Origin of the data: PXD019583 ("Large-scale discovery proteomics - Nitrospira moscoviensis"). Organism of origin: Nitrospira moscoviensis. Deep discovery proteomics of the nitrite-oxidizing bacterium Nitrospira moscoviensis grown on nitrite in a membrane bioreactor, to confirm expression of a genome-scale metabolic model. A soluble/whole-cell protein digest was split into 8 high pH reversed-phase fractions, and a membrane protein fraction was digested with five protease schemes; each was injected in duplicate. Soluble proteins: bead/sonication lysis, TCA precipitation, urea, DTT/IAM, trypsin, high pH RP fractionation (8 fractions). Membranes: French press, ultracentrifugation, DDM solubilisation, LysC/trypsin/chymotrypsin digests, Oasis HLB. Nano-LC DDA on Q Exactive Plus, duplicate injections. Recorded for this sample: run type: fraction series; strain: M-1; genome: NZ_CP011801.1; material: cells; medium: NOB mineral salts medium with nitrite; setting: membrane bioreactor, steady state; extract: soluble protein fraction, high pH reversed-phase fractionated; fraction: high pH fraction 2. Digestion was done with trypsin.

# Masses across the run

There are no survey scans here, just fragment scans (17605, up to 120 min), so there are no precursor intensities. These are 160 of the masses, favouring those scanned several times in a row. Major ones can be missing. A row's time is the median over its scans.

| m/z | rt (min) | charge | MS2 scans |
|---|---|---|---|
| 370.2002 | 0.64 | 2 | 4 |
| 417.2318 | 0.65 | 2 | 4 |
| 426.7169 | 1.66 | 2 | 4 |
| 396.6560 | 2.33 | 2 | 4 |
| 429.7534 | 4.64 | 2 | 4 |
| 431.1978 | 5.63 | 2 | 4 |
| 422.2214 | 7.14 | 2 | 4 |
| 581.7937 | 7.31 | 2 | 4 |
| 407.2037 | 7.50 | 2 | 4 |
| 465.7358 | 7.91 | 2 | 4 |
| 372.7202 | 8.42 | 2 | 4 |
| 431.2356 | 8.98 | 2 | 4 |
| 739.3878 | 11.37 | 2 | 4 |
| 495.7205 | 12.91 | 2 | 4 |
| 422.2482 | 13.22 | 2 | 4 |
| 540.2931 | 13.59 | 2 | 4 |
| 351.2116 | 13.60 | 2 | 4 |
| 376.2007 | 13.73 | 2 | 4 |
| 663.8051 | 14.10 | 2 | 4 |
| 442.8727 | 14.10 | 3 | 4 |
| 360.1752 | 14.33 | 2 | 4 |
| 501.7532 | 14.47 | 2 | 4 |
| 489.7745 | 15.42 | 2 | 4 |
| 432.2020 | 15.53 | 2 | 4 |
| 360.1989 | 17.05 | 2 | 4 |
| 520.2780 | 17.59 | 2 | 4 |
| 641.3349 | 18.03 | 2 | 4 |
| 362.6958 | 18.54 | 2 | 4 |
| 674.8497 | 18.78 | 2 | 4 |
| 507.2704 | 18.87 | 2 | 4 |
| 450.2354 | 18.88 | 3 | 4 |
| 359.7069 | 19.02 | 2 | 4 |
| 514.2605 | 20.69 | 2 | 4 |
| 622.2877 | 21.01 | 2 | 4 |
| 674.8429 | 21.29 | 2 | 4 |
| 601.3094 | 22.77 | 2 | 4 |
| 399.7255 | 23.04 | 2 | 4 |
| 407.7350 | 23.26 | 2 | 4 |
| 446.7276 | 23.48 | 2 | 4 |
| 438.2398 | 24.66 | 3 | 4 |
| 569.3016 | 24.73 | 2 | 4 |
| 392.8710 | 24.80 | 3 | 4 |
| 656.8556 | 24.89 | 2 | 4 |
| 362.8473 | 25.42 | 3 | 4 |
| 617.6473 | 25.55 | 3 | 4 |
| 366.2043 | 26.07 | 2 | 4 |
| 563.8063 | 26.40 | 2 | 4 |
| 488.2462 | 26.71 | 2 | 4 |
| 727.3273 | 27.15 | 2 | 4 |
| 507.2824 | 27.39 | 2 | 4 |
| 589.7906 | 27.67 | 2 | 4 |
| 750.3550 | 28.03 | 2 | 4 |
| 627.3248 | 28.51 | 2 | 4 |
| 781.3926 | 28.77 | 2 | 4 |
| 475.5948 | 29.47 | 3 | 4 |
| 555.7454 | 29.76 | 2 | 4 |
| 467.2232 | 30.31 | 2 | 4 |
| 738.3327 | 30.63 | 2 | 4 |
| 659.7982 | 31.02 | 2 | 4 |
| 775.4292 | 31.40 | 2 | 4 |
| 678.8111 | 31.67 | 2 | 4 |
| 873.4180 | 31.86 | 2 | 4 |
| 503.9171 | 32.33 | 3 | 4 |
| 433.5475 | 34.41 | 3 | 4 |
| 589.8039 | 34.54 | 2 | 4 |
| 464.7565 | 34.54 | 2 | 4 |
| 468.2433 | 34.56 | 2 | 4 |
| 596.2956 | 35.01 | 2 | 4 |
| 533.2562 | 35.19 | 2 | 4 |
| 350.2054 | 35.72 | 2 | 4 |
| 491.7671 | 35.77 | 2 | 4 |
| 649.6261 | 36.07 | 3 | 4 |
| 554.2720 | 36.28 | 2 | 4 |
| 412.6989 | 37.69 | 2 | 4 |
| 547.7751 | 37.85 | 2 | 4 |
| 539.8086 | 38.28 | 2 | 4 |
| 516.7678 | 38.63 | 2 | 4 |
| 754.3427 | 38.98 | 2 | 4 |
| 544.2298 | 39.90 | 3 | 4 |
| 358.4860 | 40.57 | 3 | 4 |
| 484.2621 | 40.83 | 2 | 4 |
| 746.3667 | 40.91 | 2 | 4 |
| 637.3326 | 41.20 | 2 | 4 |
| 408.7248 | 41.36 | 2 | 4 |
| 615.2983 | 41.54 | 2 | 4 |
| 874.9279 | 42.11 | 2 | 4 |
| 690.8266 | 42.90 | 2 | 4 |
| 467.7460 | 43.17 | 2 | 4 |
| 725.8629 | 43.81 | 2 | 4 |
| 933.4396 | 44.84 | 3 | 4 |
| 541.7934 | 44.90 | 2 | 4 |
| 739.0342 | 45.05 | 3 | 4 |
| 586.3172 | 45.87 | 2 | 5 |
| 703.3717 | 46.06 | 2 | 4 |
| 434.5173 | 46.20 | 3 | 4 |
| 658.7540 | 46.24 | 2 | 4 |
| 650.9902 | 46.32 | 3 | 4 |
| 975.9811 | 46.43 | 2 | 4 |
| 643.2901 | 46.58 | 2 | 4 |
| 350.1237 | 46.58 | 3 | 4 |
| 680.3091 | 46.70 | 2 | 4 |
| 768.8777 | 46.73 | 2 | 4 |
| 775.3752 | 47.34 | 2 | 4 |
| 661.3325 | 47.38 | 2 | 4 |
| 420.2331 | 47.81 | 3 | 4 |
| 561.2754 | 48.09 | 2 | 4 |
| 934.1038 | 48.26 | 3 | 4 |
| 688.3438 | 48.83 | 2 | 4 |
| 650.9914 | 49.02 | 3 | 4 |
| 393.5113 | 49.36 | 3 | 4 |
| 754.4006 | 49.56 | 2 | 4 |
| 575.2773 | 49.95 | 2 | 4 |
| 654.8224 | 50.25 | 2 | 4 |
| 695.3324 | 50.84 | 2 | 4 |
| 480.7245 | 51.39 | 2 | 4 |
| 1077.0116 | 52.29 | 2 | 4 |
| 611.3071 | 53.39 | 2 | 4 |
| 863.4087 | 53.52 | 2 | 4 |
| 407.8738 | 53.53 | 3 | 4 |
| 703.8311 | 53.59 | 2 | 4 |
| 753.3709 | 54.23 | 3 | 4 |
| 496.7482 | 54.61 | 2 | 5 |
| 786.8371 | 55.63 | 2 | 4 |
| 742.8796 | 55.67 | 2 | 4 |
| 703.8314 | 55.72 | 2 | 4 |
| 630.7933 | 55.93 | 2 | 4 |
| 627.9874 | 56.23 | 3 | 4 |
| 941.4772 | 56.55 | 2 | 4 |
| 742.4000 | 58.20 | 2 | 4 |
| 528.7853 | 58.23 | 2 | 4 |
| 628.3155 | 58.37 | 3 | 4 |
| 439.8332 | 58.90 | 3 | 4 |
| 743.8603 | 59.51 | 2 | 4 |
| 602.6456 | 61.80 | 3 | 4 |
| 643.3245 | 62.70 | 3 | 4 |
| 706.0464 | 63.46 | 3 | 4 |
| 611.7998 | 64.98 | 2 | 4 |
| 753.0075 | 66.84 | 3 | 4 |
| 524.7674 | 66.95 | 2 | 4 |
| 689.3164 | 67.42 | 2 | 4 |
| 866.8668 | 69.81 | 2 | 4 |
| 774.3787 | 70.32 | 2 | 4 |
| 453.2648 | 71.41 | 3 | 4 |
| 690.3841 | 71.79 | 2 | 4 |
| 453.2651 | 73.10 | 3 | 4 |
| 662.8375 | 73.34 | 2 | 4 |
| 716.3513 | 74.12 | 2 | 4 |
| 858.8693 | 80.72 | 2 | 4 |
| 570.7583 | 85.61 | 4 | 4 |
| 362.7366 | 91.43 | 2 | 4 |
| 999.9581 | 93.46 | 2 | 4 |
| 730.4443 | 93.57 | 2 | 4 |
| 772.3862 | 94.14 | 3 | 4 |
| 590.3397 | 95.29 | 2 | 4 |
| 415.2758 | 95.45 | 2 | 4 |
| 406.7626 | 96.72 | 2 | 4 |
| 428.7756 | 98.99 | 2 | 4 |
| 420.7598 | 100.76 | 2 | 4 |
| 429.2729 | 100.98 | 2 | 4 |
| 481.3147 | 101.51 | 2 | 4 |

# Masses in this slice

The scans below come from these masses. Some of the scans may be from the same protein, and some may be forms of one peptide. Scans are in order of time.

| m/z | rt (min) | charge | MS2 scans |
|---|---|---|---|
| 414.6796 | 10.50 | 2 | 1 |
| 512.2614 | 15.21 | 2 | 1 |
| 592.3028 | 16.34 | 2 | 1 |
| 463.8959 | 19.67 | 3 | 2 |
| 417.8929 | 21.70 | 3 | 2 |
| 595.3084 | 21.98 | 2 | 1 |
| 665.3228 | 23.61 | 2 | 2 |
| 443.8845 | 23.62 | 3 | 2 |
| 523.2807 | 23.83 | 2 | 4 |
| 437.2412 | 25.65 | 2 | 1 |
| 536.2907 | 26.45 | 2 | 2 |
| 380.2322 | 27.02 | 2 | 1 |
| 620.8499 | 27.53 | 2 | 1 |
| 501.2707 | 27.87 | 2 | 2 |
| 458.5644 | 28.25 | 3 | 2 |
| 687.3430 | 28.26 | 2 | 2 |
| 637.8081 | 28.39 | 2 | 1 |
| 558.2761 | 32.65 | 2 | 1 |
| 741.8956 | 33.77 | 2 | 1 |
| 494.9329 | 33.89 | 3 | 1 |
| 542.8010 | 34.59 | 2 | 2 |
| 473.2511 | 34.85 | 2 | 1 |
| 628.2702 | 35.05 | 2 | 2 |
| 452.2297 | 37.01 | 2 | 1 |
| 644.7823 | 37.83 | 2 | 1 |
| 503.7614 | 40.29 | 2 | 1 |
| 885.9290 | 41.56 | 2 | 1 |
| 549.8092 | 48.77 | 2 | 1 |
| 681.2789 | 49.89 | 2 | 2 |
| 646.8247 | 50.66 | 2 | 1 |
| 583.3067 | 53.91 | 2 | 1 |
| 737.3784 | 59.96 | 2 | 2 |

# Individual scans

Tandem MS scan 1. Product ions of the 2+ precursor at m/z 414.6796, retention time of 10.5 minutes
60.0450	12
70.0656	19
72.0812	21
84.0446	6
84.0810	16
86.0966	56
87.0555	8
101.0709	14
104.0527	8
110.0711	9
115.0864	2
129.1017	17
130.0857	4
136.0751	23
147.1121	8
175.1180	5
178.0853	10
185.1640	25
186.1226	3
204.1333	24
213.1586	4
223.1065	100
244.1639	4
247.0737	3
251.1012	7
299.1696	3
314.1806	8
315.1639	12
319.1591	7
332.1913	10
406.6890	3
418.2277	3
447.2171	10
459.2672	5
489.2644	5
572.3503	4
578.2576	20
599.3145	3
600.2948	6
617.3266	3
Fragment matches: 147.1121 (y(1)), 204.1333 (y(2)), 332.1913 (y(3)), 447.2171 (y(4)), 578.2576 (y(5)), 251.1012 (b(2)), 129.1017 (y(1)-H2O), 130.0857 (y(1)-NH3), 186.1226 (y(2)-H2O), 314.1806 (y(3)-H2O), 315.1639 (y(3)-NH3), 60.0450 (a(1)), 223.1065 (a(2)), 247.0737 (internal MD), 84.0446 (imm(Q-NH3)), 84.0810 (imm(K-NH3)), 101.0709 (imm(Q)), 104.0527 (imm(M)), 136.0751 (imm(Y))
First choice: SYMDQGK
Reliability: confident
Could also be: none close
Probable second peptide in the scan: IVQAVDGK (2+), giving 213.1586 (b(2)), 319.1591 (y(3)), 418.2277 (y(4)), 489.2644 (y(5)), 617.3266 (y(6))

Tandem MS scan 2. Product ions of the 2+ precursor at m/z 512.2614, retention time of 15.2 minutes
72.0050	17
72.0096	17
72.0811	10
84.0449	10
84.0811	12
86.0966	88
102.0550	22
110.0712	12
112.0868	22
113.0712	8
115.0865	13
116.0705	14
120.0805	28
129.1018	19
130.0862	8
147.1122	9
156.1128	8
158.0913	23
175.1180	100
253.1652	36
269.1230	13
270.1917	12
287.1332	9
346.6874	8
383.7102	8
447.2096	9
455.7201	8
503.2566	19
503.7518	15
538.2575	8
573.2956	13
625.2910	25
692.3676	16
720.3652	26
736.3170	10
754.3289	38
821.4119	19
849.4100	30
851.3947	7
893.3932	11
Fragment matches: 175.1180 (y(1)), 538.2575 (y(4)), 625.2910 (y(5)), 754.3289 (y(6)), 455.7201 (y(7)^2+), 270.1917 (b(2)), 573.2956 (b(5)), 720.3652 (b(6)), 849.4100 (b(7)), 158.0913 (y(1)-NH3), 287.1332 (y(2)-NH3), 736.3170 (y(6)-H2O), 447.2096 (y(7)-NH3^2+), 253.1652 (b(2)-NH3), 692.3676 (a(6)), 821.4119 (a(7)), 503.2566 (prec-H2O^2+), 503.7518 (prec-NH3^2+), 84.0449 (imm(E-H2O)), 86.0966 (imm(L/I)), 102.0550 (imm(E)), 112.0868 (imm(R-NH3)), 120.0805 (imm(F))
First choice: LRESSFER
Reliability: confident
Could also be: none close

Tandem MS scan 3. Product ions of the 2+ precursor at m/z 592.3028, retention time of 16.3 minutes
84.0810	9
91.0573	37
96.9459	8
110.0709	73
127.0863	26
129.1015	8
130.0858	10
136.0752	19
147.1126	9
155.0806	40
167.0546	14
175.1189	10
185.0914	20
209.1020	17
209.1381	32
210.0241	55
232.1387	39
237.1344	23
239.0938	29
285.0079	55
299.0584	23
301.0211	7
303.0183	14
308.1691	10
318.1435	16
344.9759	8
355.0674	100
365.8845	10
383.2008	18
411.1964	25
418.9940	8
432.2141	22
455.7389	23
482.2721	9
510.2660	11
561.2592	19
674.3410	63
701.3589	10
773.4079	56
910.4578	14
Fragment matches: 175.1189 (y(1)), 232.1387 (y(2)), 432.2141 (y(4)), 561.2592 (y(5)), 674.3410 (y(6)), 773.4079 (y(7)), 910.4578 (y(8)), 455.7389 (y(8)^2+), 411.1964 (b(4)), 510.2660 (b(5)), 185.0914 (b(2)-H2O), 383.2008 (a(4)), 482.2721 (a(5)), 308.1691 (internal AHV), 110.0709 (imm(H))
First choice: TTAHVLEAEGR
Reliability: confident
Could also be: none close

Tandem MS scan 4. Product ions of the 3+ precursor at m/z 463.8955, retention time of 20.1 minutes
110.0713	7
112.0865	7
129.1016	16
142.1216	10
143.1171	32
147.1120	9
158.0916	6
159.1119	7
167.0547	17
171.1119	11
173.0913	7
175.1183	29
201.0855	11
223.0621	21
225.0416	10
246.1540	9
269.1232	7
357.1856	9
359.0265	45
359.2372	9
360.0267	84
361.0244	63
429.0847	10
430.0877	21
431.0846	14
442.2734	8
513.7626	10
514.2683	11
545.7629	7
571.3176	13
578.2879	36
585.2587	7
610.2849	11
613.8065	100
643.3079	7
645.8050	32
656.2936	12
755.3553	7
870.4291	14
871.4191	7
Fragment matches: 175.1183 (y(1)), 246.1540 (y(2)), 359.2372 (y(3)), 545.7629 (y(9)^2+), 610.2849 (y(10)^2+), 645.8050 (y(11)^2+), 171.1119 (b(2)), 755.3553 (b(7)), 158.0916 (y(1)-NH3), 442.2734 (y(4)-CH4SO), 571.3176 (y(5)-CH4SO), 870.4291 (y(8)-CH4SO), 513.7626 (y(9)-CH4SO^2+), 578.2879 (y(10)-CH4SO^2+), 613.8065 (y(11)-CH4SO^2+), 143.1171 (a(2)), 357.1856 (internal AER), 112.0865 (imm(R-NH3)), 514.2683 (y(9)-CH4SO^2+ iso1)
First choice: VAERPSDEM(ox)LAR
Reliability: confident
Could also be: none close

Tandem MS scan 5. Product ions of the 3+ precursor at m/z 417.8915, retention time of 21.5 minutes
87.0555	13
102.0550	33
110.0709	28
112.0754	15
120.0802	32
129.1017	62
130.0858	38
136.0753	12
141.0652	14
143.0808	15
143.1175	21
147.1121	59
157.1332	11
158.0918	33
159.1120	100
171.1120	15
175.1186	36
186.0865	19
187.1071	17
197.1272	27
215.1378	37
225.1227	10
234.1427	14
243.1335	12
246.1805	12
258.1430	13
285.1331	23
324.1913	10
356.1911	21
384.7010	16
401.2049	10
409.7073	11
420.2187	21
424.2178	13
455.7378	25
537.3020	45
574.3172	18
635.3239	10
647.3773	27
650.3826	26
Fragment matches: 147.1121 (y(1)), 574.3172 (y(6)), 356.1911 (y(7)^2+), 384.7010 (y(8)^2+), 420.2187 (y(9)^2+), 455.7378 (y(10)^2+), 243.1335 (b(2)), 129.1017 (y(1)-H2O), 130.0858 (y(1)-NH3), 258.1430 (y(2)-H2O), 225.1227 (b(2)-H2O), 324.1913 (b(3)-H2O), 102.0550 (a(1)), 215.1378 (a(2)), 186.0865 (internal GGA), 110.0709 (imm(H))
First choice: ELVAAGHGGALEK
Reliability: confident
Could also be: none close

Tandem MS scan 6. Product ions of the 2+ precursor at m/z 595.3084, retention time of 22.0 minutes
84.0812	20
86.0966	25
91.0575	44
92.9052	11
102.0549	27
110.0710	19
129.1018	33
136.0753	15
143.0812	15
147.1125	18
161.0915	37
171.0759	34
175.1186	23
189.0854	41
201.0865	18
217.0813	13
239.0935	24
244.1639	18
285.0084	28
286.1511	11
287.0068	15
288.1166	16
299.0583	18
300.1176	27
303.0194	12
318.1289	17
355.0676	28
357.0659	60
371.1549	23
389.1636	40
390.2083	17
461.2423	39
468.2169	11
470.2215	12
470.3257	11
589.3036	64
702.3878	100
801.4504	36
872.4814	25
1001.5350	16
Fragment matches: 175.1186 (y(1)), 390.2083 (y(3)), 461.2423 (y(4)), 589.3036 (y(5)), 702.3878 (y(6)), 801.4504 (y(7)), 1001.5350 (y(9)), 189.0854 (b(2)), 318.1289 (b(3)), 389.1636 (b(4)), 286.1511 (y(2)-NH3), 171.0759 (b(2)-H2O), 300.1176 (b(3)-H2O), 371.1549 (b(4)-H2O), 470.2215 (b(5)-H2O), 161.0915 (a(2)), 201.0865 (internal EA), 217.0813 (internal SE), 288.1166 (internal SEA), 86.0966 (imm(L/I)), 102.0549 (imm(E))
First choice: TSEAVLQASQR
Reliability: confident
Could also be: none close

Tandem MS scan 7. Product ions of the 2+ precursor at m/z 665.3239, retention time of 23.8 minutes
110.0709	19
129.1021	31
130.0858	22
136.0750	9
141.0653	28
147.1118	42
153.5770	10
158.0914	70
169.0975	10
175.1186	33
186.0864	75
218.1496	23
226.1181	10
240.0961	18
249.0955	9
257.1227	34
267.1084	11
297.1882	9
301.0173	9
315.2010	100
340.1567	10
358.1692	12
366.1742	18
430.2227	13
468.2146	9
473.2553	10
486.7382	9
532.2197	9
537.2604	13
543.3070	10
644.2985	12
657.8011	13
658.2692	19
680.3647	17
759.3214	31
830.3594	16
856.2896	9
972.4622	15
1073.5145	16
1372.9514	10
Fragment matches: 147.1118 (y(1)), 218.1496 (y(2)), 315.2010 (y(3)), 430.2227 (y(4)), 543.3070 (y(5)), 680.3647 (y(6)), 972.4622 (y(8)), 486.7382 (y(8)^2+), 1073.5145 (y(9)), 537.2604 (y(9)^2+), 186.0864 (b(2)), 257.1227 (b(3)), 358.1692 (b(4)), 129.1021 (y(1)-H2O), 130.0858 (y(1)-NH3), 297.1882 (y(3)-H2O), 240.0961 (b(3)-NH3), 340.1567 (b(4)-H2O), 158.0914 (a(2)), 169.0975 (internal PA), 249.0955 (internal EH-H2O), 267.1084 (internal EH), 366.1742 (internal HID), 110.0709 (imm(H)), 136.0750 (imm(Y))
First choice: NAATYEHIDPAK
Reliability: confident
Could also be: none close

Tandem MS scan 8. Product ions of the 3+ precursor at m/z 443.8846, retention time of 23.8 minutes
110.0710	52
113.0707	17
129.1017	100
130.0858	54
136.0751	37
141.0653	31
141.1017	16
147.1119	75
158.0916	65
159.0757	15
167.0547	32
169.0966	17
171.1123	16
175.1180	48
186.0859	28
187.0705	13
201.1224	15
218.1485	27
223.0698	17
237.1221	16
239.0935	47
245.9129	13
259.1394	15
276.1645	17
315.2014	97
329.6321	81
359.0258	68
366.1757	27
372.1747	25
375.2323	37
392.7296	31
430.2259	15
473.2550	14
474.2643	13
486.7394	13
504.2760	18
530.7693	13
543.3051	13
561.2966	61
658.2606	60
Same neutral mass as scan 7, at another charge and at about the same time. The peaks in common include scan 7's b(2), y(1), y(2), y(3), y(4), y(5) and y(8)^2+.
Fragment matches: 147.1119 (y(1)), 218.1485 (y(2)), 315.2014 (y(3)), 430.2259 (y(4)), 543.3051 (y(5)), 486.7394 (y(8)^2+), 186.0859 (b(2)), 129.1017 (y(1)-H2O), 130.0858 (y(1)-NH3), 201.1224 (y(2)-NH3), 158.0916 (a(2)), 366.1757 (internal HID), 110.0710 (imm(H)), 136.0751 (imm(Y))
First choice: NAATYEHIDPAK
Reliability: confident
Could also be: none close

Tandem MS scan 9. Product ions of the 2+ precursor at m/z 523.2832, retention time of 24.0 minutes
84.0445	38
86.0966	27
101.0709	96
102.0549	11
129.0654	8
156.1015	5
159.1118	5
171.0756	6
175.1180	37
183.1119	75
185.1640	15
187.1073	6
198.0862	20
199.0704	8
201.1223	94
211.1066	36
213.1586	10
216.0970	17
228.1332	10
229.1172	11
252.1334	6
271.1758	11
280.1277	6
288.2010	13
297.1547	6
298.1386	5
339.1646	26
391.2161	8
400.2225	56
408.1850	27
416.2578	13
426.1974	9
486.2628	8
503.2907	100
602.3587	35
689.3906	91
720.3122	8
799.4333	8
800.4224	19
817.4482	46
Fragment matches: 175.1180 (y(1)), 288.2010 (y(2)), 416.2578 (y(3)), 503.2907 (y(4)), 602.3587 (y(5)), 689.3906 (y(6)), 817.4482 (y(7)), 229.1172 (b(2)), 271.1758 (y(2)-NH3), 486.2628 (y(4)-NH3), 799.4333 (y(7)-H2O), 800.4224 (y(7)-NH3), 400.2225 (y(7)-H2O^2+), 211.1066 (b(2)-H2O), 339.1646 (b(3)-H2O), 426.1974 (b(4)-H2O), 102.0549 (a(1)), 201.1223 (a(2)), 159.1118 (internal SV-CO), 187.1073 (internal SV), 198.0862 (internal QS-H2O), 216.0970 (internal QS), 228.1332 (internal VQ), 84.0445 (imm(E-H2O)), 86.0966 (imm(L/I)), 101.0709 (imm(Q))
First choice: EVQSVSQLR
Reliability: confident
Could also be: none close

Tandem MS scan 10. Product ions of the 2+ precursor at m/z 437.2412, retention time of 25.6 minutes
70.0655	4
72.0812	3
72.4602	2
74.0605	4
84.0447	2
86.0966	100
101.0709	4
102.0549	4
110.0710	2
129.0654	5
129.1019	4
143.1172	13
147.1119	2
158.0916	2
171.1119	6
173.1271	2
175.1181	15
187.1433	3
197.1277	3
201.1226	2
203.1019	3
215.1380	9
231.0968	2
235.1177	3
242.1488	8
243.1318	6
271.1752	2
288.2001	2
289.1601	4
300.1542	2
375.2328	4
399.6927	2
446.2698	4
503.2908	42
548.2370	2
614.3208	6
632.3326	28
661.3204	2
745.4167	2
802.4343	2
Fragment matches: 175.1181 (y(1)), 288.2001 (y(2)), 375.2328 (y(3)), 446.2698 (y(4)), 503.2908 (y(5)), 632.3326 (y(6)), 745.4167 (y(7)), 802.4343 (y(8)), 129.0654 (b(2)), 242.1488 (b(3)), 158.0916 (y(1)-NH3), 271.1752 (y(2)-NH3), 614.3208 (y(6)-H2O), 101.0709 (a(2)), 143.1172 (internal GL-CO), 171.1119 (internal GL), 173.1271 (internal SL-CO), 201.1226 (internal SL), 215.1380 (internal LE-CO), 243.1318 (internal LE), 300.1542 (internal GLE), 84.0447 (imm(E-H2O)), 86.0966 (imm(L/I)), 102.0549 (imm(E))
First choice: AGLEGASLR
Reliability: confident
Could also be: none close

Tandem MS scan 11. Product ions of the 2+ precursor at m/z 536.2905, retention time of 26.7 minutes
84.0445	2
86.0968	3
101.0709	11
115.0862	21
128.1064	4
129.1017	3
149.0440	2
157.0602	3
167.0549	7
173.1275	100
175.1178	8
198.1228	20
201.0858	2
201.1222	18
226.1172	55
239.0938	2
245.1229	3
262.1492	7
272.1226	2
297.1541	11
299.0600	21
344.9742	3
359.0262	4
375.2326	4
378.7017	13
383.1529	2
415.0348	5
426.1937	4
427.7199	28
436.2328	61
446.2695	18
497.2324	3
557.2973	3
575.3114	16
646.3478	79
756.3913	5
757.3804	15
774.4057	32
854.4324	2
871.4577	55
Fragment matches: 175.1178 (y(1)), 262.1492 (y(2)), 375.2326 (y(3)), 446.2695 (y(4)), 575.3114 (y(5)), 646.3478 (y(6)), 774.4057 (y(7)), 871.4577 (y(8)), 436.2328 (y(8)^2+), 201.1222 (b(2)), 245.1229 (y(2)-NH3), 557.2973 (y(5)-H2O), 756.3913 (y(7)-H2O), 757.3804 (y(7)-NH3), 378.7017 (y(7)-H2O^2+), 854.4324 (y(8)-NH3), 427.7199 (y(8)-NH3^2+), 173.1275 (a(2)), 198.1228 (internal PQ-CO), 201.0858 (internal AE), 226.1172 (internal PQ), 272.1226 (internal AEA), 297.1541 (internal PQA), 426.1937 (internal PQAE), 497.2324 (internal PQAEA), 84.0445 (imm(E-H2O)), 86.0968 (imm(L/I)), 101.0709 (imm(Q))
First choice: TVPQAEALSR
Reliability: confident
Could also be: none close

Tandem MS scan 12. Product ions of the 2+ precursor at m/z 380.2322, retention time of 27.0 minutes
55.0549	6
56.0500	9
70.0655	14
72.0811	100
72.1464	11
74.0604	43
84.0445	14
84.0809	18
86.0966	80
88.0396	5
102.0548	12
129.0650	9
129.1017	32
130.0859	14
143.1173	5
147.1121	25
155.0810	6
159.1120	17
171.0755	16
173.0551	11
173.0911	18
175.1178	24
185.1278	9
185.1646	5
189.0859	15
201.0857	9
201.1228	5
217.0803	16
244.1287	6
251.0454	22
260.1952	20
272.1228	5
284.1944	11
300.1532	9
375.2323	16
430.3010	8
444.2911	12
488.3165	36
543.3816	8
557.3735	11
Fragment matches: 147.1121 (y(1)), 260.1952 (y(2)), 430.3010 (y(4)), 543.3816 (y(5)), 217.0803 (b(2)), 129.1017 (y(1)-H2O), 130.0859 (y(1)-NH3), 74.0604 (a(1)), 189.0859 (a(2)), 185.1278 (internal LA), 284.1944 (internal LAV), 300.1532 (internal DLA), 72.0811 (imm(V)), 84.0809 (imm(K-NH3)), 86.0966 (imm(L/I)), 88.0396 (imm(D))
First choice: TDLAVIK
Reliability: confident
Could also be: none close

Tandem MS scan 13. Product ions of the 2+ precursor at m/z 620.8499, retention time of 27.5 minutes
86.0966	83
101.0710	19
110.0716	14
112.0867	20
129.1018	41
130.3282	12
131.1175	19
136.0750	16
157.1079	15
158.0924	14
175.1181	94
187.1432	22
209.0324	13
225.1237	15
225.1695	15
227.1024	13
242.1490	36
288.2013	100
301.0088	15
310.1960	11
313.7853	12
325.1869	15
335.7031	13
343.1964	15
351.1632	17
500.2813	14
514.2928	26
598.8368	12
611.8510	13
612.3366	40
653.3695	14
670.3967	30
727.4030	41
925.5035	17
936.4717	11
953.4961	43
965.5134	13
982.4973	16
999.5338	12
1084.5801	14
Fragment matches: 175.1181 (y(1)), 288.2013 (y(2)), 514.2928 (y(4)), 1084.5801 (y(9)), 727.4030 (b(6)), 953.4961 (b(8)), 157.1079 (y(1)-H2O), 158.0924 (y(1)-NH3), 936.4717 (b(8)-NH3), 925.5035 (a(8)), 611.8510 (prec-H2O^2+), 612.3366 (prec-NH3^2+), 227.1024 (internal EP), 242.1490 (internal LQ), 325.1869 (internal LQT-H2O), 343.1964 (internal LQT), 86.0966 (imm(L/I)), 101.0710 (imm(Q)), 112.0867 (imm(R-NH3))
First choice: RLQTVEPEIR
Reliability: leaning
Could also be: LQTVEPEIRR, doubtful
More than one peptide fits the precursor and some of the fragments.

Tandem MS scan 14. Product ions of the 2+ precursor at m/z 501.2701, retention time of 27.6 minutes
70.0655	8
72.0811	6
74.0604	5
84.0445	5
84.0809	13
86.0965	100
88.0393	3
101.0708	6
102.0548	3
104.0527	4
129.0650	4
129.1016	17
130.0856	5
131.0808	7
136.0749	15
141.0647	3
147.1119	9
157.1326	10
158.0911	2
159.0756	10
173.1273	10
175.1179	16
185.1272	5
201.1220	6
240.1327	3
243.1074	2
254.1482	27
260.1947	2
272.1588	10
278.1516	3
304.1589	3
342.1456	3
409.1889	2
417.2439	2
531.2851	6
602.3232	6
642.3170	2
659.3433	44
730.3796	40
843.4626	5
Fragment matches: 175.1179 (y(1)), 304.1589 (y(2)), 417.2439 (y(3)), 531.2851 (y(4)), 602.3232 (y(5)), 659.3433 (y(6)), 730.3796 (y(7)), 843.4626 (y(8)), 159.0756 (b(2)), 272.1588 (b(3)), 158.0911 (y(1)-NH3), 642.3170 (y(6)-NH3), 141.0647 (b(2)-H2O), 254.1482 (b(3)-H2O), 131.0808 (a(2)), 101.0708 (internal AG-CO), 129.0650 (internal AG), 157.1326 (internal LA-CO), 173.1273 (internal SL-CO), 185.1272 (internal LA), 201.1220 (internal SL), 243.1074 (internal GAN), 84.0445 (imm(E-H2O)), 86.0965 (imm(L/I)), 102.0548 (imm(E))
First choice: ASLAGANLER
Reliability: confident
Could also be: none close

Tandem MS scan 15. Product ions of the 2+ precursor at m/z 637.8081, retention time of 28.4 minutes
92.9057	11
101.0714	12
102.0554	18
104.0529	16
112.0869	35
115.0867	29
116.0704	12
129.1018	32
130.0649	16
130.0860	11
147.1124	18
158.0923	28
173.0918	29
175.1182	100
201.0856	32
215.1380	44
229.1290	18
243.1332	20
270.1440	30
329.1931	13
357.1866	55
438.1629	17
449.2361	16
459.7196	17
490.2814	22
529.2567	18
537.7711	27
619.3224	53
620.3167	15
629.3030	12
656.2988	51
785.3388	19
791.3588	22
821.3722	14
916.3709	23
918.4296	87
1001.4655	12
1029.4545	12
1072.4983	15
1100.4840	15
Fragment matches: 175.1182 (y(1)), 490.2814 (y(4)), 619.3224 (y(5)), 821.3722 (y(7)), 918.4296 (y(8)), 459.7196 (y(8)^2+), 537.7711 (y(9)^2+), 201.0856 (b(2)), 357.1866 (b(3)), 656.2988 (b(6)), 785.3388 (b(7)), 916.3709 (b(8)), 1029.4545 (b(9)), 1100.4840 (b(10)), 158.0923 (y(1)-NH3), 229.1290 (y(2)-NH3), 529.2567 (y(9)-NH3^2+), 173.0918 (a(2)), 329.1931 (a(3)), 1001.4655 (a(9)), 1072.4983 (a(10)), 629.3030 (prec-NH3^2+), 102.0554 (imm(E)), 104.0529 (imm(M)), 112.0869 (imm(R-NH3))
First choice: AERPSDEMLAR
Reliability: confident
Could also be: none close

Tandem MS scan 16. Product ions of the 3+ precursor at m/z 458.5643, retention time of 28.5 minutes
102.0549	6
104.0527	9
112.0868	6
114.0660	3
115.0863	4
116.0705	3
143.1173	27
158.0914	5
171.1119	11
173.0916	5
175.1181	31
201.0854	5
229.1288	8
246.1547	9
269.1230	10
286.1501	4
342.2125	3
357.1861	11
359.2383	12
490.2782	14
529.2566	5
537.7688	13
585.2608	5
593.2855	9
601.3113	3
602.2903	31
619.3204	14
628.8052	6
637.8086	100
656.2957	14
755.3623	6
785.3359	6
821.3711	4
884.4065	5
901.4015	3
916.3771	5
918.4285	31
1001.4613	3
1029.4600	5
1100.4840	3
Against scan 4, the neutral mass is about 15.99 Da lighter. Shared peaks include scan 4's b(2), b(7), y(1), y(2) and y(3). Moved by the same mass, divided by the ion's charge: that scan's y(9)^2+ to 537.7688, y(10)^2+ to 602.2903, y(11)^2+ to 637.8086.
Fragment matches: 175.1181 (y(1)), 246.1547 (y(2)), 359.2383 (y(3)), 490.2782 (y(4)), 619.3204 (y(5)), 821.3711 (y(7)), 918.4285 (y(8)), 537.7688 (y(9)^2+), 602.2903 (y(10)^2+), 637.8086 (y(11)^2+), 171.1119 (b(2)), 755.3623 (b(7)), 884.4065 (b(8)), 158.0914 (y(1)-NH3), 229.1288 (y(2)-NH3), 342.2125 (y(3)-NH3), 601.3113 (y(5)-H2O), 901.4015 (y(8)-NH3), 529.2566 (y(9)-NH3^2+), 593.2855 (y(10)-H2O^2+), 628.8052 (y(11)-H2O^2+), 143.1173 (a(2)), 173.0916 (internal AE-CO), 201.0854 (internal AE), 286.1501 (internal ER), 357.1861 (internal AER), 102.0549 (imm(E)), 104.0527 (imm(M)), 112.0868 (imm(R-NH3))
First choice: VAERPSDEMLAR
Reliability: confident
Could also be: none close

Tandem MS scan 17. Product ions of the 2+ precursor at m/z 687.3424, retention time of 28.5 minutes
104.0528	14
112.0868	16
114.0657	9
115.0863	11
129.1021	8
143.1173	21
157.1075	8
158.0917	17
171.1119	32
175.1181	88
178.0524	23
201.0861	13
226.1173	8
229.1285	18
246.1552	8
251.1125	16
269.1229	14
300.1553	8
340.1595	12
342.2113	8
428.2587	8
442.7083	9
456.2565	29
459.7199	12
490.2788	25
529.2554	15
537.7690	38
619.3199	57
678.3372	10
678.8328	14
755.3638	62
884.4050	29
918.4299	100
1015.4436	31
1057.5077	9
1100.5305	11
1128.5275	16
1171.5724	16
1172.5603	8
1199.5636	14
Same neutral mass as scan 16, in a different charge state and at about the same time. The peaks in common include that scan's b(7), b(8), y(1), y(2), y(4), y(5), y(8) and y(9)^2+.
Fragment matches: 175.1181 (y(1)), 246.1552 (y(2)), 490.2788 (y(4)), 619.3199 (y(5)), 918.4299 (y(8)), 459.7199 (y(8)^2+), 537.7690 (y(9)^2+), 171.1119 (b(2)), 300.1553 (b(3)), 456.2565 (b(4)), 755.3638 (b(7)), 884.4050 (b(8)), 442.7083 (b(8)^2+), 1015.4436 (b(9)), 1128.5275 (b(10)), 1199.5636 (b(11)), 157.1075 (y(1)-H2O), 158.0917 (y(1)-NH3), 229.1285 (y(2)-NH3), 342.2113 (y(3)-NH3), 1057.5077 (y(9)-NH3), 529.2554 (y(9)-NH3^2+), 143.1173 (a(2)), 428.2587 (a(4)), 1100.5305 (a(10)), 1171.5724 (a(11)), 678.3372 (prec-H2O^2+), 678.8328 (prec-NH3^2+), 201.0861 (internal AE), 104.0528 (imm(M)), 112.0868 (imm(R-NH3))
First choice: VAERPSDEMLAR
Reliability: confident
Could also be: none close

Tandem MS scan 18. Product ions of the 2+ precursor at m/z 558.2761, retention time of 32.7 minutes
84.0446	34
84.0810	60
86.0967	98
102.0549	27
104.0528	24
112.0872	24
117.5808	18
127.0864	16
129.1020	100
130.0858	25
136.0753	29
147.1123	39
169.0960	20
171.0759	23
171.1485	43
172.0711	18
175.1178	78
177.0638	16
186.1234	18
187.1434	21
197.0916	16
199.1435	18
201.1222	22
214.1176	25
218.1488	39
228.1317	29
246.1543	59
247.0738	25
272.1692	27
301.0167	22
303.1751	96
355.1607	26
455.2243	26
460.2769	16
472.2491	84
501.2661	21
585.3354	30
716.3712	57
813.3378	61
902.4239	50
Fragment matches: 175.1178 (y(1)), 246.1543 (y(2)), 472.2491 (y(4)), 585.3354 (y(5)), 716.3712 (y(6)), 214.1176 (b(2)), 455.2243 (y(4)-NH3), 197.0916 (b(2)-NH3), 186.1234 (a(2)), 84.0446 (imm(E-H2O)), 86.0967 (imm(L/I)), 102.0549 (imm(E)), 104.0528 (imm(M)), 112.0872 (imm(R-NH3))
First choice: VNGEMIPEAR
Reliability: confident
Could also be: none close

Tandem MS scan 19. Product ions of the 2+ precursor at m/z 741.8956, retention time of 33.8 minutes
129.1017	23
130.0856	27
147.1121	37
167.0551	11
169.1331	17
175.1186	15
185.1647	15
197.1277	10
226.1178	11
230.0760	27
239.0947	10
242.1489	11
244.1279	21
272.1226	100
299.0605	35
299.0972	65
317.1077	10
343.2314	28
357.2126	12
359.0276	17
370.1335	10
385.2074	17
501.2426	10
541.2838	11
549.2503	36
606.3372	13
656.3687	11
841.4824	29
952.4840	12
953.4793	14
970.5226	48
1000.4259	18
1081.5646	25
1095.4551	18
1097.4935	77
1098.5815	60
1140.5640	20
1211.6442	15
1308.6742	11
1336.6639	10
Fragment matches: 147.1121 (y(1)), 343.2314 (y(3)), 841.4824 (y(7)), 970.5226 (y(8)), 1098.5815 (y(9)), 606.3372 (y(10)^2+), 272.1226 (b(3)), 385.2074 (b(4)), 1140.5640 (b(10)), 1336.6639 (b(12)), 129.1017 (y(1)-H2O), 130.0856 (y(1)-NH3), 1081.5646 (y(9)-NH3), 541.2838 (y(9)-NH3^2+), 244.1279 (a(3)), 357.2126 (a(4)), 1308.6742 (a(12)), 169.1331 (internal PV-CO), 197.1277 (internal PV), 242.1489 (internal IQ)
First choice: GDVIQEVNREPVK
Reliability: confident
Could also be: none close

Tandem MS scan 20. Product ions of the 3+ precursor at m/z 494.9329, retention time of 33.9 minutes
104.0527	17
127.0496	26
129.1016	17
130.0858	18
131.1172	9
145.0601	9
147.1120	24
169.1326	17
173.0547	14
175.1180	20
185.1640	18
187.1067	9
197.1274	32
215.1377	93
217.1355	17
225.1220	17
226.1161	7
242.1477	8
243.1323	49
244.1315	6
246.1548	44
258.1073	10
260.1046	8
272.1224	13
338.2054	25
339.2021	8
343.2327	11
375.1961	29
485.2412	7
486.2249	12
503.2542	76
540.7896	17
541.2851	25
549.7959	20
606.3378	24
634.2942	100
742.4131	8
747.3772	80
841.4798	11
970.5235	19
The same neutral mass as scan 19, in a different charge state and at about the same time. Shared peaks include that scan's b(3), y(1), y(3), y(7), y(8) and y(10)^2+.
Fragment matches: 147.1120 (y(1)), 343.2327 (y(3)), 742.4131 (y(6)), 841.4798 (y(7)), 970.5235 (y(8)), 549.7959 (y(9)^2+), 606.3378 (y(10)^2+), 173.0547 (b(2)), 272.1224 (b(3)), 129.1016 (y(1)-H2O), 130.0858 (y(1)-NH3), 540.7896 (y(9)-H2O^2+), 541.2851 (y(9)-NH3^2+), 145.0601 (a(2))
First choice: GDVIQEVNREPVK
Reliability: confident
Could also be: none close
Probable second peptide in the scan: ELLMQEAR (2+), giving 175.1180 (y(1)), 243.1323 (b(2)), 246.1548 (y(2)), 375.1961 (y(3)), 503.2542 (y(4)), 634.2942 (y(5)), 747.3772 (y(6))

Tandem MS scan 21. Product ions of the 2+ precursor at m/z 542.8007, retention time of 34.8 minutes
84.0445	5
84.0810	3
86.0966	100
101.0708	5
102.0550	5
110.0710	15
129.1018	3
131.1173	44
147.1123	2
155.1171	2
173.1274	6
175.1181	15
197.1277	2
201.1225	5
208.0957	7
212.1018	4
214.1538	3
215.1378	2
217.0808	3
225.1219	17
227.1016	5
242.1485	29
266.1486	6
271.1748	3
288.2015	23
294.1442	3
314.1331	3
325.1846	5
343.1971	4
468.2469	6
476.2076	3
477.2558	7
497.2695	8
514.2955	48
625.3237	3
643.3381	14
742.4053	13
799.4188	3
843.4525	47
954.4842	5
Fragment matches: 175.1181 (y(1)), 288.2015 (y(2)), 514.2955 (y(4)), 643.3381 (y(5)), 742.4053 (y(6)), 843.4525 (y(7)), 242.1485 (b(2)), 343.1971 (b(3)), 271.1748 (y(2)-NH3), 497.2695 (y(4)-NH3), 625.3237 (y(5)-H2O), 954.4842 (y(8)-NH3), 477.2558 (y(8)-H2O^2+), 225.1219 (b(2)-NH3), 325.1846 (b(3)-H2O), 214.1538 (a(2)), 173.1274 (internal TV-CO), 201.1225 (internal TV), 227.1016 (internal EP), 84.0445 (imm(E-H2O)), 86.0966 (imm(L/I)), 101.0708 (imm(Q)), 102.0550 (imm(E))
First choice: LQTVEPEIR
Reliability: confident
Could also be: none close

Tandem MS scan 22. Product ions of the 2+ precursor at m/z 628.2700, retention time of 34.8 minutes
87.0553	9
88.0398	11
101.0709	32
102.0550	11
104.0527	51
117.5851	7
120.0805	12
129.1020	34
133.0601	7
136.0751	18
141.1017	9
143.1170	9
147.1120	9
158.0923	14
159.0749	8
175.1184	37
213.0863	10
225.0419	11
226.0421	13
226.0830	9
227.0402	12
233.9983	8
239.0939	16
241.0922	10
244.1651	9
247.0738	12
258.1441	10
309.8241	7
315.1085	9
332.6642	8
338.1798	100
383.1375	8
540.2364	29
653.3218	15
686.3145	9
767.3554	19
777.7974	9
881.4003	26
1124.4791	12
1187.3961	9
Fragment matches: 175.1184 (y(1)), 338.1798 (y(2)), 540.2364 (y(4)), 653.3218 (y(5)), 767.3554 (y(6)), 881.4003 (y(7)), 1124.4791 (y(9)), 247.0738 (b(2)), 158.0923 (y(1)-NH3), 87.0553 (imm(N)), 88.0398 (imm(D)), 101.0709 (imm(Q)), 104.0527 (imm(M)), 136.0751 (imm(Y))
First choice: MDQNNLSDYR
Reliability: confident
Could also be: none close

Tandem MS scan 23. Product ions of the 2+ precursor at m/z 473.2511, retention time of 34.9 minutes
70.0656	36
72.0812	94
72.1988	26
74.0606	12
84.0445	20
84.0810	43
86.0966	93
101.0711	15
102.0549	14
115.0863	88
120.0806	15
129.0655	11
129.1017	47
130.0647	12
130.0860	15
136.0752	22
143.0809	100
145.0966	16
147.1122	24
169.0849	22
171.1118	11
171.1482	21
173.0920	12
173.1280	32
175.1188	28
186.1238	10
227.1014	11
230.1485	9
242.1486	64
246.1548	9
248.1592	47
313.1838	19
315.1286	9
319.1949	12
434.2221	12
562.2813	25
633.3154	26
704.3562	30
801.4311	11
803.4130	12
Fragment matches: 147.1122 (y(1)), 248.1592 (y(2)), 319.1949 (y(3)), 434.2221 (y(4)), 562.2813 (y(6)), 633.3154 (y(7)), 704.3562 (y(8)), 803.4130 (y(9)), 143.0809 (b(1)), 242.1486 (b(2)), 313.1838 (b(3)), 129.1017 (y(1)-H2O), 130.0860 (y(1)-NH3), 230.1485 (y(2)-H2O), 115.0863 (a(1)), 101.0711 (internal AG-CO), 129.0655 (internal AG), 145.0966 (internal AT-CO), 171.1118 (internal VA), 173.0920 (internal AT), 315.1286 (internal AGAD), 72.0812 (imm(V)), 74.0606 (imm(T)), 84.0810 (imm(K-NH3))
First choice: (carb)-VVAAGADATK
Reliability: fairly confident
Could also be: none close

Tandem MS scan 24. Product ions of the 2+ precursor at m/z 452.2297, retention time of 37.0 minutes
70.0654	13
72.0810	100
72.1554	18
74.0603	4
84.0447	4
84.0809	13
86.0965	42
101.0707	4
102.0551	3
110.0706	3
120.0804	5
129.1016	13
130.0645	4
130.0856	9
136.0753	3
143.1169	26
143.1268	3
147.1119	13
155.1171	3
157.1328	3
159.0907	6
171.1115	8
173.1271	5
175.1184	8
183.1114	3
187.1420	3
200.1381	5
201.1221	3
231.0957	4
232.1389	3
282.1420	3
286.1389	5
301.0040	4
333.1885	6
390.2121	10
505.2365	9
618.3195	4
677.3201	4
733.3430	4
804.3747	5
Fragment matches: 175.1184 (y(1)), 232.1389 (y(2)), 333.1885 (y(3)), 390.2121 (y(4)), 505.2365 (y(5)), 618.3195 (y(6)), 804.3747 (y(8)), 286.1389 (b(3)), 129.1016 (a(2)), 72.0810 (imm(V)), 74.0603 (imm(T)), 84.0447 (imm(E-H2O)), 86.0965 (imm(L/I)), 102.0551 (imm(E))
First choice: VGELDGTGR
Reliability: confident
Could also be: none close

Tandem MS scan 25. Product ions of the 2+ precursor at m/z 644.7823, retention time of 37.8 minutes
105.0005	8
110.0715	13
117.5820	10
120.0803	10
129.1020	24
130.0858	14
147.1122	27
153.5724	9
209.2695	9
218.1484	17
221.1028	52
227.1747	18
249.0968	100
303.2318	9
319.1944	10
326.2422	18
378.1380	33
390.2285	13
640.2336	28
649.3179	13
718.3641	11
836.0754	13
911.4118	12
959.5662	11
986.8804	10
Fragment matches: 147.1122 (y(1)), 218.1484 (y(2)), 319.1944 (y(3)), 390.2285 (y(4)), 649.3179 (y(6)), 911.4118 (y(8)), 249.0968 (b(2)), 378.1380 (b(3)), 640.2336 (b(5)), 129.1020 (y(1)-H2O), 130.0858 (y(1)-NH3), 221.1028 (a(2)), 110.0715 (imm(H)), 120.0803 (imm(F))
First choice: (pyro)-QHEFDMQATAK
Reliability: confident
Could also be: none close

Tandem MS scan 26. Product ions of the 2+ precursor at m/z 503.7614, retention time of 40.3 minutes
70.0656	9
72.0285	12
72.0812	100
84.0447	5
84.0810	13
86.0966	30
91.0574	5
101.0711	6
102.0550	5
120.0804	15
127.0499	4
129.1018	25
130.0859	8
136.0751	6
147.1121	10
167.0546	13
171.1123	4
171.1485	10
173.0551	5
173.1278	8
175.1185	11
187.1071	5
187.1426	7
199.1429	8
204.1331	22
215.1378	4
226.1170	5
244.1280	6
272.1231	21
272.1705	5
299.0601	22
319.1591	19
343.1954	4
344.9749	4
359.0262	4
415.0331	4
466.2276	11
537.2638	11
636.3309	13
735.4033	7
Fragment matches: 147.1121 (y(1)), 204.1331 (y(2)), 319.1591 (y(3)), 466.2276 (y(4)), 537.2638 (y(5)), 636.3309 (y(6)), 735.4033 (y(7)), 173.0551 (b(2)), 272.1231 (b(3)), 129.1018 (y(1)-H2O), 130.0859 (y(1)-NH3), 187.1071 (y(2)-NH3), 244.1280 (a(3)), 171.1123 (internal VA), 171.1485 (internal VV-CO), 199.1429 (internal VV), 72.0812 (imm(V)), 84.0810 (imm(K-NH3)), 120.0804 (imm(F))
First choice: GDVVVAFN(deam)GK
Reliability: confident
Could also be: none close

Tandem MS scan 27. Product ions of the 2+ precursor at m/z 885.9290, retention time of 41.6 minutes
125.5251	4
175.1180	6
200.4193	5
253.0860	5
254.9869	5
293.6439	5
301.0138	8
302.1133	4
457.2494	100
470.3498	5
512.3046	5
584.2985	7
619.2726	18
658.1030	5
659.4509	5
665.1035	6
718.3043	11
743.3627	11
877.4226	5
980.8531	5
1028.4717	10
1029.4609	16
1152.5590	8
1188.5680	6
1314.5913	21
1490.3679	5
Fragment matches: -
First choice: no confident match

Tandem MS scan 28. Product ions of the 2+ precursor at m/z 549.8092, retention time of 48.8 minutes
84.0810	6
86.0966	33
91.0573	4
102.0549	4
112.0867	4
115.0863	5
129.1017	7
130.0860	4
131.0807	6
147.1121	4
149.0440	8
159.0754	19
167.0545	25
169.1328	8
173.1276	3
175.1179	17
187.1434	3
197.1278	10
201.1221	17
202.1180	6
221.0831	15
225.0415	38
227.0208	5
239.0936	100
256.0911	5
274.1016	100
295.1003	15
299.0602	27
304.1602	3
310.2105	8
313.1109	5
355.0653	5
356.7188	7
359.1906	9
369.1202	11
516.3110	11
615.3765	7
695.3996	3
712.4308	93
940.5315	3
Fragment matches: 175.1179 (y(1)), 304.1602 (y(2)), 516.3110 (y(4)), 615.3765 (y(5)), 712.4308 (y(6)), 356.7188 (y(6)^2+), 940.5315 (y(8)), 159.0754 (b(2)), 274.1016 (b(3)), 695.3996 (y(6)-NH3), 256.0911 (b(3)-H2O), 131.0807 (a(2)), 169.1328 (internal PV-CO), 197.1278 (internal PV), 310.2105 (internal IPV), 86.0966 (imm(L/I)), 102.0549 (imm(E)), 112.0867 (imm(R-NH3))
First choice: TGDIPVLVER
Reliability: confident
Could also be: none close

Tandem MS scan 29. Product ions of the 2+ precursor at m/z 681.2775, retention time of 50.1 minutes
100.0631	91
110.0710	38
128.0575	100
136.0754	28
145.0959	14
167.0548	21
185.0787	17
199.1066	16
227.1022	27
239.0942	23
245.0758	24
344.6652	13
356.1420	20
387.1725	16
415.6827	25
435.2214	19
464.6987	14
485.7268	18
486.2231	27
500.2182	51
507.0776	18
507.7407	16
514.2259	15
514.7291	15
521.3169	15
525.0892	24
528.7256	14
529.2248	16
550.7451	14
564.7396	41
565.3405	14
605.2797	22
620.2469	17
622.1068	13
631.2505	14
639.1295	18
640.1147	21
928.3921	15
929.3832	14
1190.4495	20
Fragment matches: -
First choice: not identified

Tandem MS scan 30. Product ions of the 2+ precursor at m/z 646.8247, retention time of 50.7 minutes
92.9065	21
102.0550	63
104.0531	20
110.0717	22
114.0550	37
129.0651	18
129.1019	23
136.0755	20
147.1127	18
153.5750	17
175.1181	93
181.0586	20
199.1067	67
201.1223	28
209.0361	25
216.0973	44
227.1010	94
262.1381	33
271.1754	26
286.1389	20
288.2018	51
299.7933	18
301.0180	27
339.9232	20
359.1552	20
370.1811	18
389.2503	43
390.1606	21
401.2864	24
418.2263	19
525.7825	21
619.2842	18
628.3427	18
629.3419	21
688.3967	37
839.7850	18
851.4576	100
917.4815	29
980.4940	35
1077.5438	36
Fragment matches: 175.1181 (y(1)), 288.2018 (y(2)), 389.2503 (y(3)), 688.3967 (y(6)), 851.4576 (y(7)), 980.4940 (y(8)), 1077.5438 (y(9)), 216.0973 (b(2)), 271.1754 (y(2)-NH3), 102.0550 (imm(E)), 136.0755 (imm(Y))
First choice: TNPEYALDTIR
Reliability: confident
Could also be: none close

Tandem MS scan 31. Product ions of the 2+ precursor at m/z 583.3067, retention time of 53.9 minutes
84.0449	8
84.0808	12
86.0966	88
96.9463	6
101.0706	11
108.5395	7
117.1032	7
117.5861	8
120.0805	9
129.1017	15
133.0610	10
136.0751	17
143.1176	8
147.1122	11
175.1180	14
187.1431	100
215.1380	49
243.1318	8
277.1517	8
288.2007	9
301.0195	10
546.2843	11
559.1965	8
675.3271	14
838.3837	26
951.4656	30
Fragment matches: 175.1180 (y(1)), 288.2007 (y(2)), 546.2843 (y(4)), 675.3271 (y(5)), 838.3837 (y(6)), 951.4656 (y(7)), 215.1380 (b(2)), 187.1431 (a(2)), 243.1318 (internal EL), 277.1517 (internal LY), 84.0449 (imm(E-H2O)), 86.0966 (imm(L/I)), 136.0751 (imm(Y))
First choice: TLLYEEELR
Reliability: confident
Could also be: none close

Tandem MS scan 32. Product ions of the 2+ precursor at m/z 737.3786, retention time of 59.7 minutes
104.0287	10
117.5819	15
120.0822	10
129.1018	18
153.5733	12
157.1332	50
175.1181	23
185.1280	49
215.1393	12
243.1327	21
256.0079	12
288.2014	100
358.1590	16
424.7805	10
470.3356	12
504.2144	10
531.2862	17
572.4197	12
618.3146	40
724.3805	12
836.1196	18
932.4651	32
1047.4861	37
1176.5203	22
Fragment matches: 175.1181 (y(1)), 288.2014 (y(2)), 531.2862 (y(5)), 618.3146 (y(6)), 932.4651 (y(9)), 1047.4861 (y(10)), 1176.5203 (y(11)), 185.1280 (b(2)), 157.1332 (a(2)), 215.1393 (internal LE-CO), 243.1327 (internal LE), 358.1590 (internal LED)
First choice: ALLEDSNLSGADLR
Reliability: confident
Could also be: none close

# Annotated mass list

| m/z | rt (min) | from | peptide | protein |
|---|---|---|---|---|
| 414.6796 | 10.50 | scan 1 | SYMDQGK | adk |
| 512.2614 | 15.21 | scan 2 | LRESSFER | Pentapeptide repeat protein (A0A0K2GGY8) |
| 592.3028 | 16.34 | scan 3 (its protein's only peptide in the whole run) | TTAHVLEAEGR | Putative Glutathione-regulated potassium-efflux system (A0A0K2GJ47) (rests on one peptide) |
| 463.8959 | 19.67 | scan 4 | VAERPSDEM(ox)LAR | htrA |
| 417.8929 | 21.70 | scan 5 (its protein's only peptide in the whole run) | ELVAAGHGGALEK | cmk (rests on one peptide) |
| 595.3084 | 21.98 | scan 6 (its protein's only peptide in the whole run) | TSEAVLQASQR | Oxygen sensor histidine kinase NreB (A0A0K2GII0) (rests on one peptide) |
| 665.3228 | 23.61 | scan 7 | NAATYEHIDPAK | Citramalate synthase (A0A0K2GIQ1) |
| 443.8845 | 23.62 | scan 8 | NAATYEHIDPAK | Citramalate synthase (A0A0K2GIQ1) |
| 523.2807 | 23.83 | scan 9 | EVQSVSQLR | htrA |
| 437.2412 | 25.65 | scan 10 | AGLEGASLR | Pentapeptide repeat protein (A0A0K2GGY8) |
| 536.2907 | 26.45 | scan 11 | TVPQAEALSR | adk |
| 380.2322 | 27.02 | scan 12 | TDLAVIK | htrA |
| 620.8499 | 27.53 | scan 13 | RLQTVEPEIR (uncertain) | Polymerase nucleotidyl transferase domain-containing protein (A0A0K2GGN2), if the peptide is right |
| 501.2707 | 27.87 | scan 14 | ASLAGANLER | Pentapeptide repeat protein (A0A0K2GGY8) |
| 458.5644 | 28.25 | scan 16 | VAERPSDEMLAR | htrA |
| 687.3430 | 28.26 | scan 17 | VAERPSDEMLAR | htrA |
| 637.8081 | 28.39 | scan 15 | AERPSDEMLAR | htrA |
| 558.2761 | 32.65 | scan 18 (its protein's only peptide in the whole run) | VNGEMIPEAR | folC (rests on one peptide) |
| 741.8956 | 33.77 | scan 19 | GDVIQEVNREPVK | htrA |
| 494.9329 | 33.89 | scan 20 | GDVIQEVNREPVK | htrA |
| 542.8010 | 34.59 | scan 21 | LQTVEPEIR | Polymerase nucleotidyl transferase domain-containing protein (A0A0K2GGN2) |
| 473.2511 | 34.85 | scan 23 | (carb)-VVAAGADATK | CBS domain-containing protein (A0A0K2GB69) |
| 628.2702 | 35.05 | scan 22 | MDQNNLSDYR | Uncharacterized protein (A0A0K2GD89) |
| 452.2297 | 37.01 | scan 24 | VGELDGTGR | Uncharacterized protein (A0A0K2GD89) |
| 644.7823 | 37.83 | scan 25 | (pyro)-QHEFDMQATAK | Putative transmembrane signal transduction receptor and sigma-54 dependent response regulator (A0A0K2G9E2) |
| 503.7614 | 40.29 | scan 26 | GDVVVAFN(deam)GK | htrA |
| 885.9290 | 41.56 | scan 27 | unknown | - |
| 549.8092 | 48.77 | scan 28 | TGDIPVLVER | Putative transmembrane signal transduction receptor and sigma-54 dependent response regulator (A0A0K2G9E2) |
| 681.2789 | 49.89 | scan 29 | unknown | - |
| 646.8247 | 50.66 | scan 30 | TNPEYALDTIR | Citramalate synthase (A0A0K2GIQ1) |
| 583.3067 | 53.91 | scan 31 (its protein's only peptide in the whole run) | TLLYEEELR | ADP/GDP-polyphosphate phosphotransferase (A0A0K2GHC4) (rests on one peptide) |
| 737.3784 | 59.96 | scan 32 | ALLEDSNLSGADLR | Pentapeptide repeat protein (A0A0K2GGY8) |

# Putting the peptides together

- Scans 1 and 11: 2 peptides of Adenylate kinase (adk, A0A0K2G9N7). These scans cover residues 51-57 and 89-98 of its 218 residues.
- Scans 2, 10, 14 and 32: 4 peptides of Pentapeptide repeat protein (NITMOv2_3836, A0A0K2GGY8). These scans cover residues 80-98, 120-133 and 162-169 of its 468 residues.
- Scans 4, 9, 12, 15, 16, 17, 19, 20 and 26: 6 peptides of Putative periplasmic serine endoprotease DegP-like (htrA, A0A0K2GGK4). These scans cover residues 161-167, 334-352, 381-392 and 456-468 of its 504 residues.
- Scans 7, 8 and 30: 2 peptides of Citramalate synthase (NITMOv2_4464, A0A0K2GIQ1). These scans cover residues 153-163 and 308-319 of its 520 residues.
- Scans 22 and 24: 2 peptides of Uncharacterized protein (NITMOv2_2498, A0A0K2GD89). These scans cover residues 8-17 and 48-56 of its 430 residues.
- Scans 25 and 28: 2 peptides of Putative transmembrane signal transduction receptor and sigma-54 dependent response regulator (NITMOv2_0792, A0A0K2G9E2). These scans cover residues 638-647 and 738-748 of its 846 residues.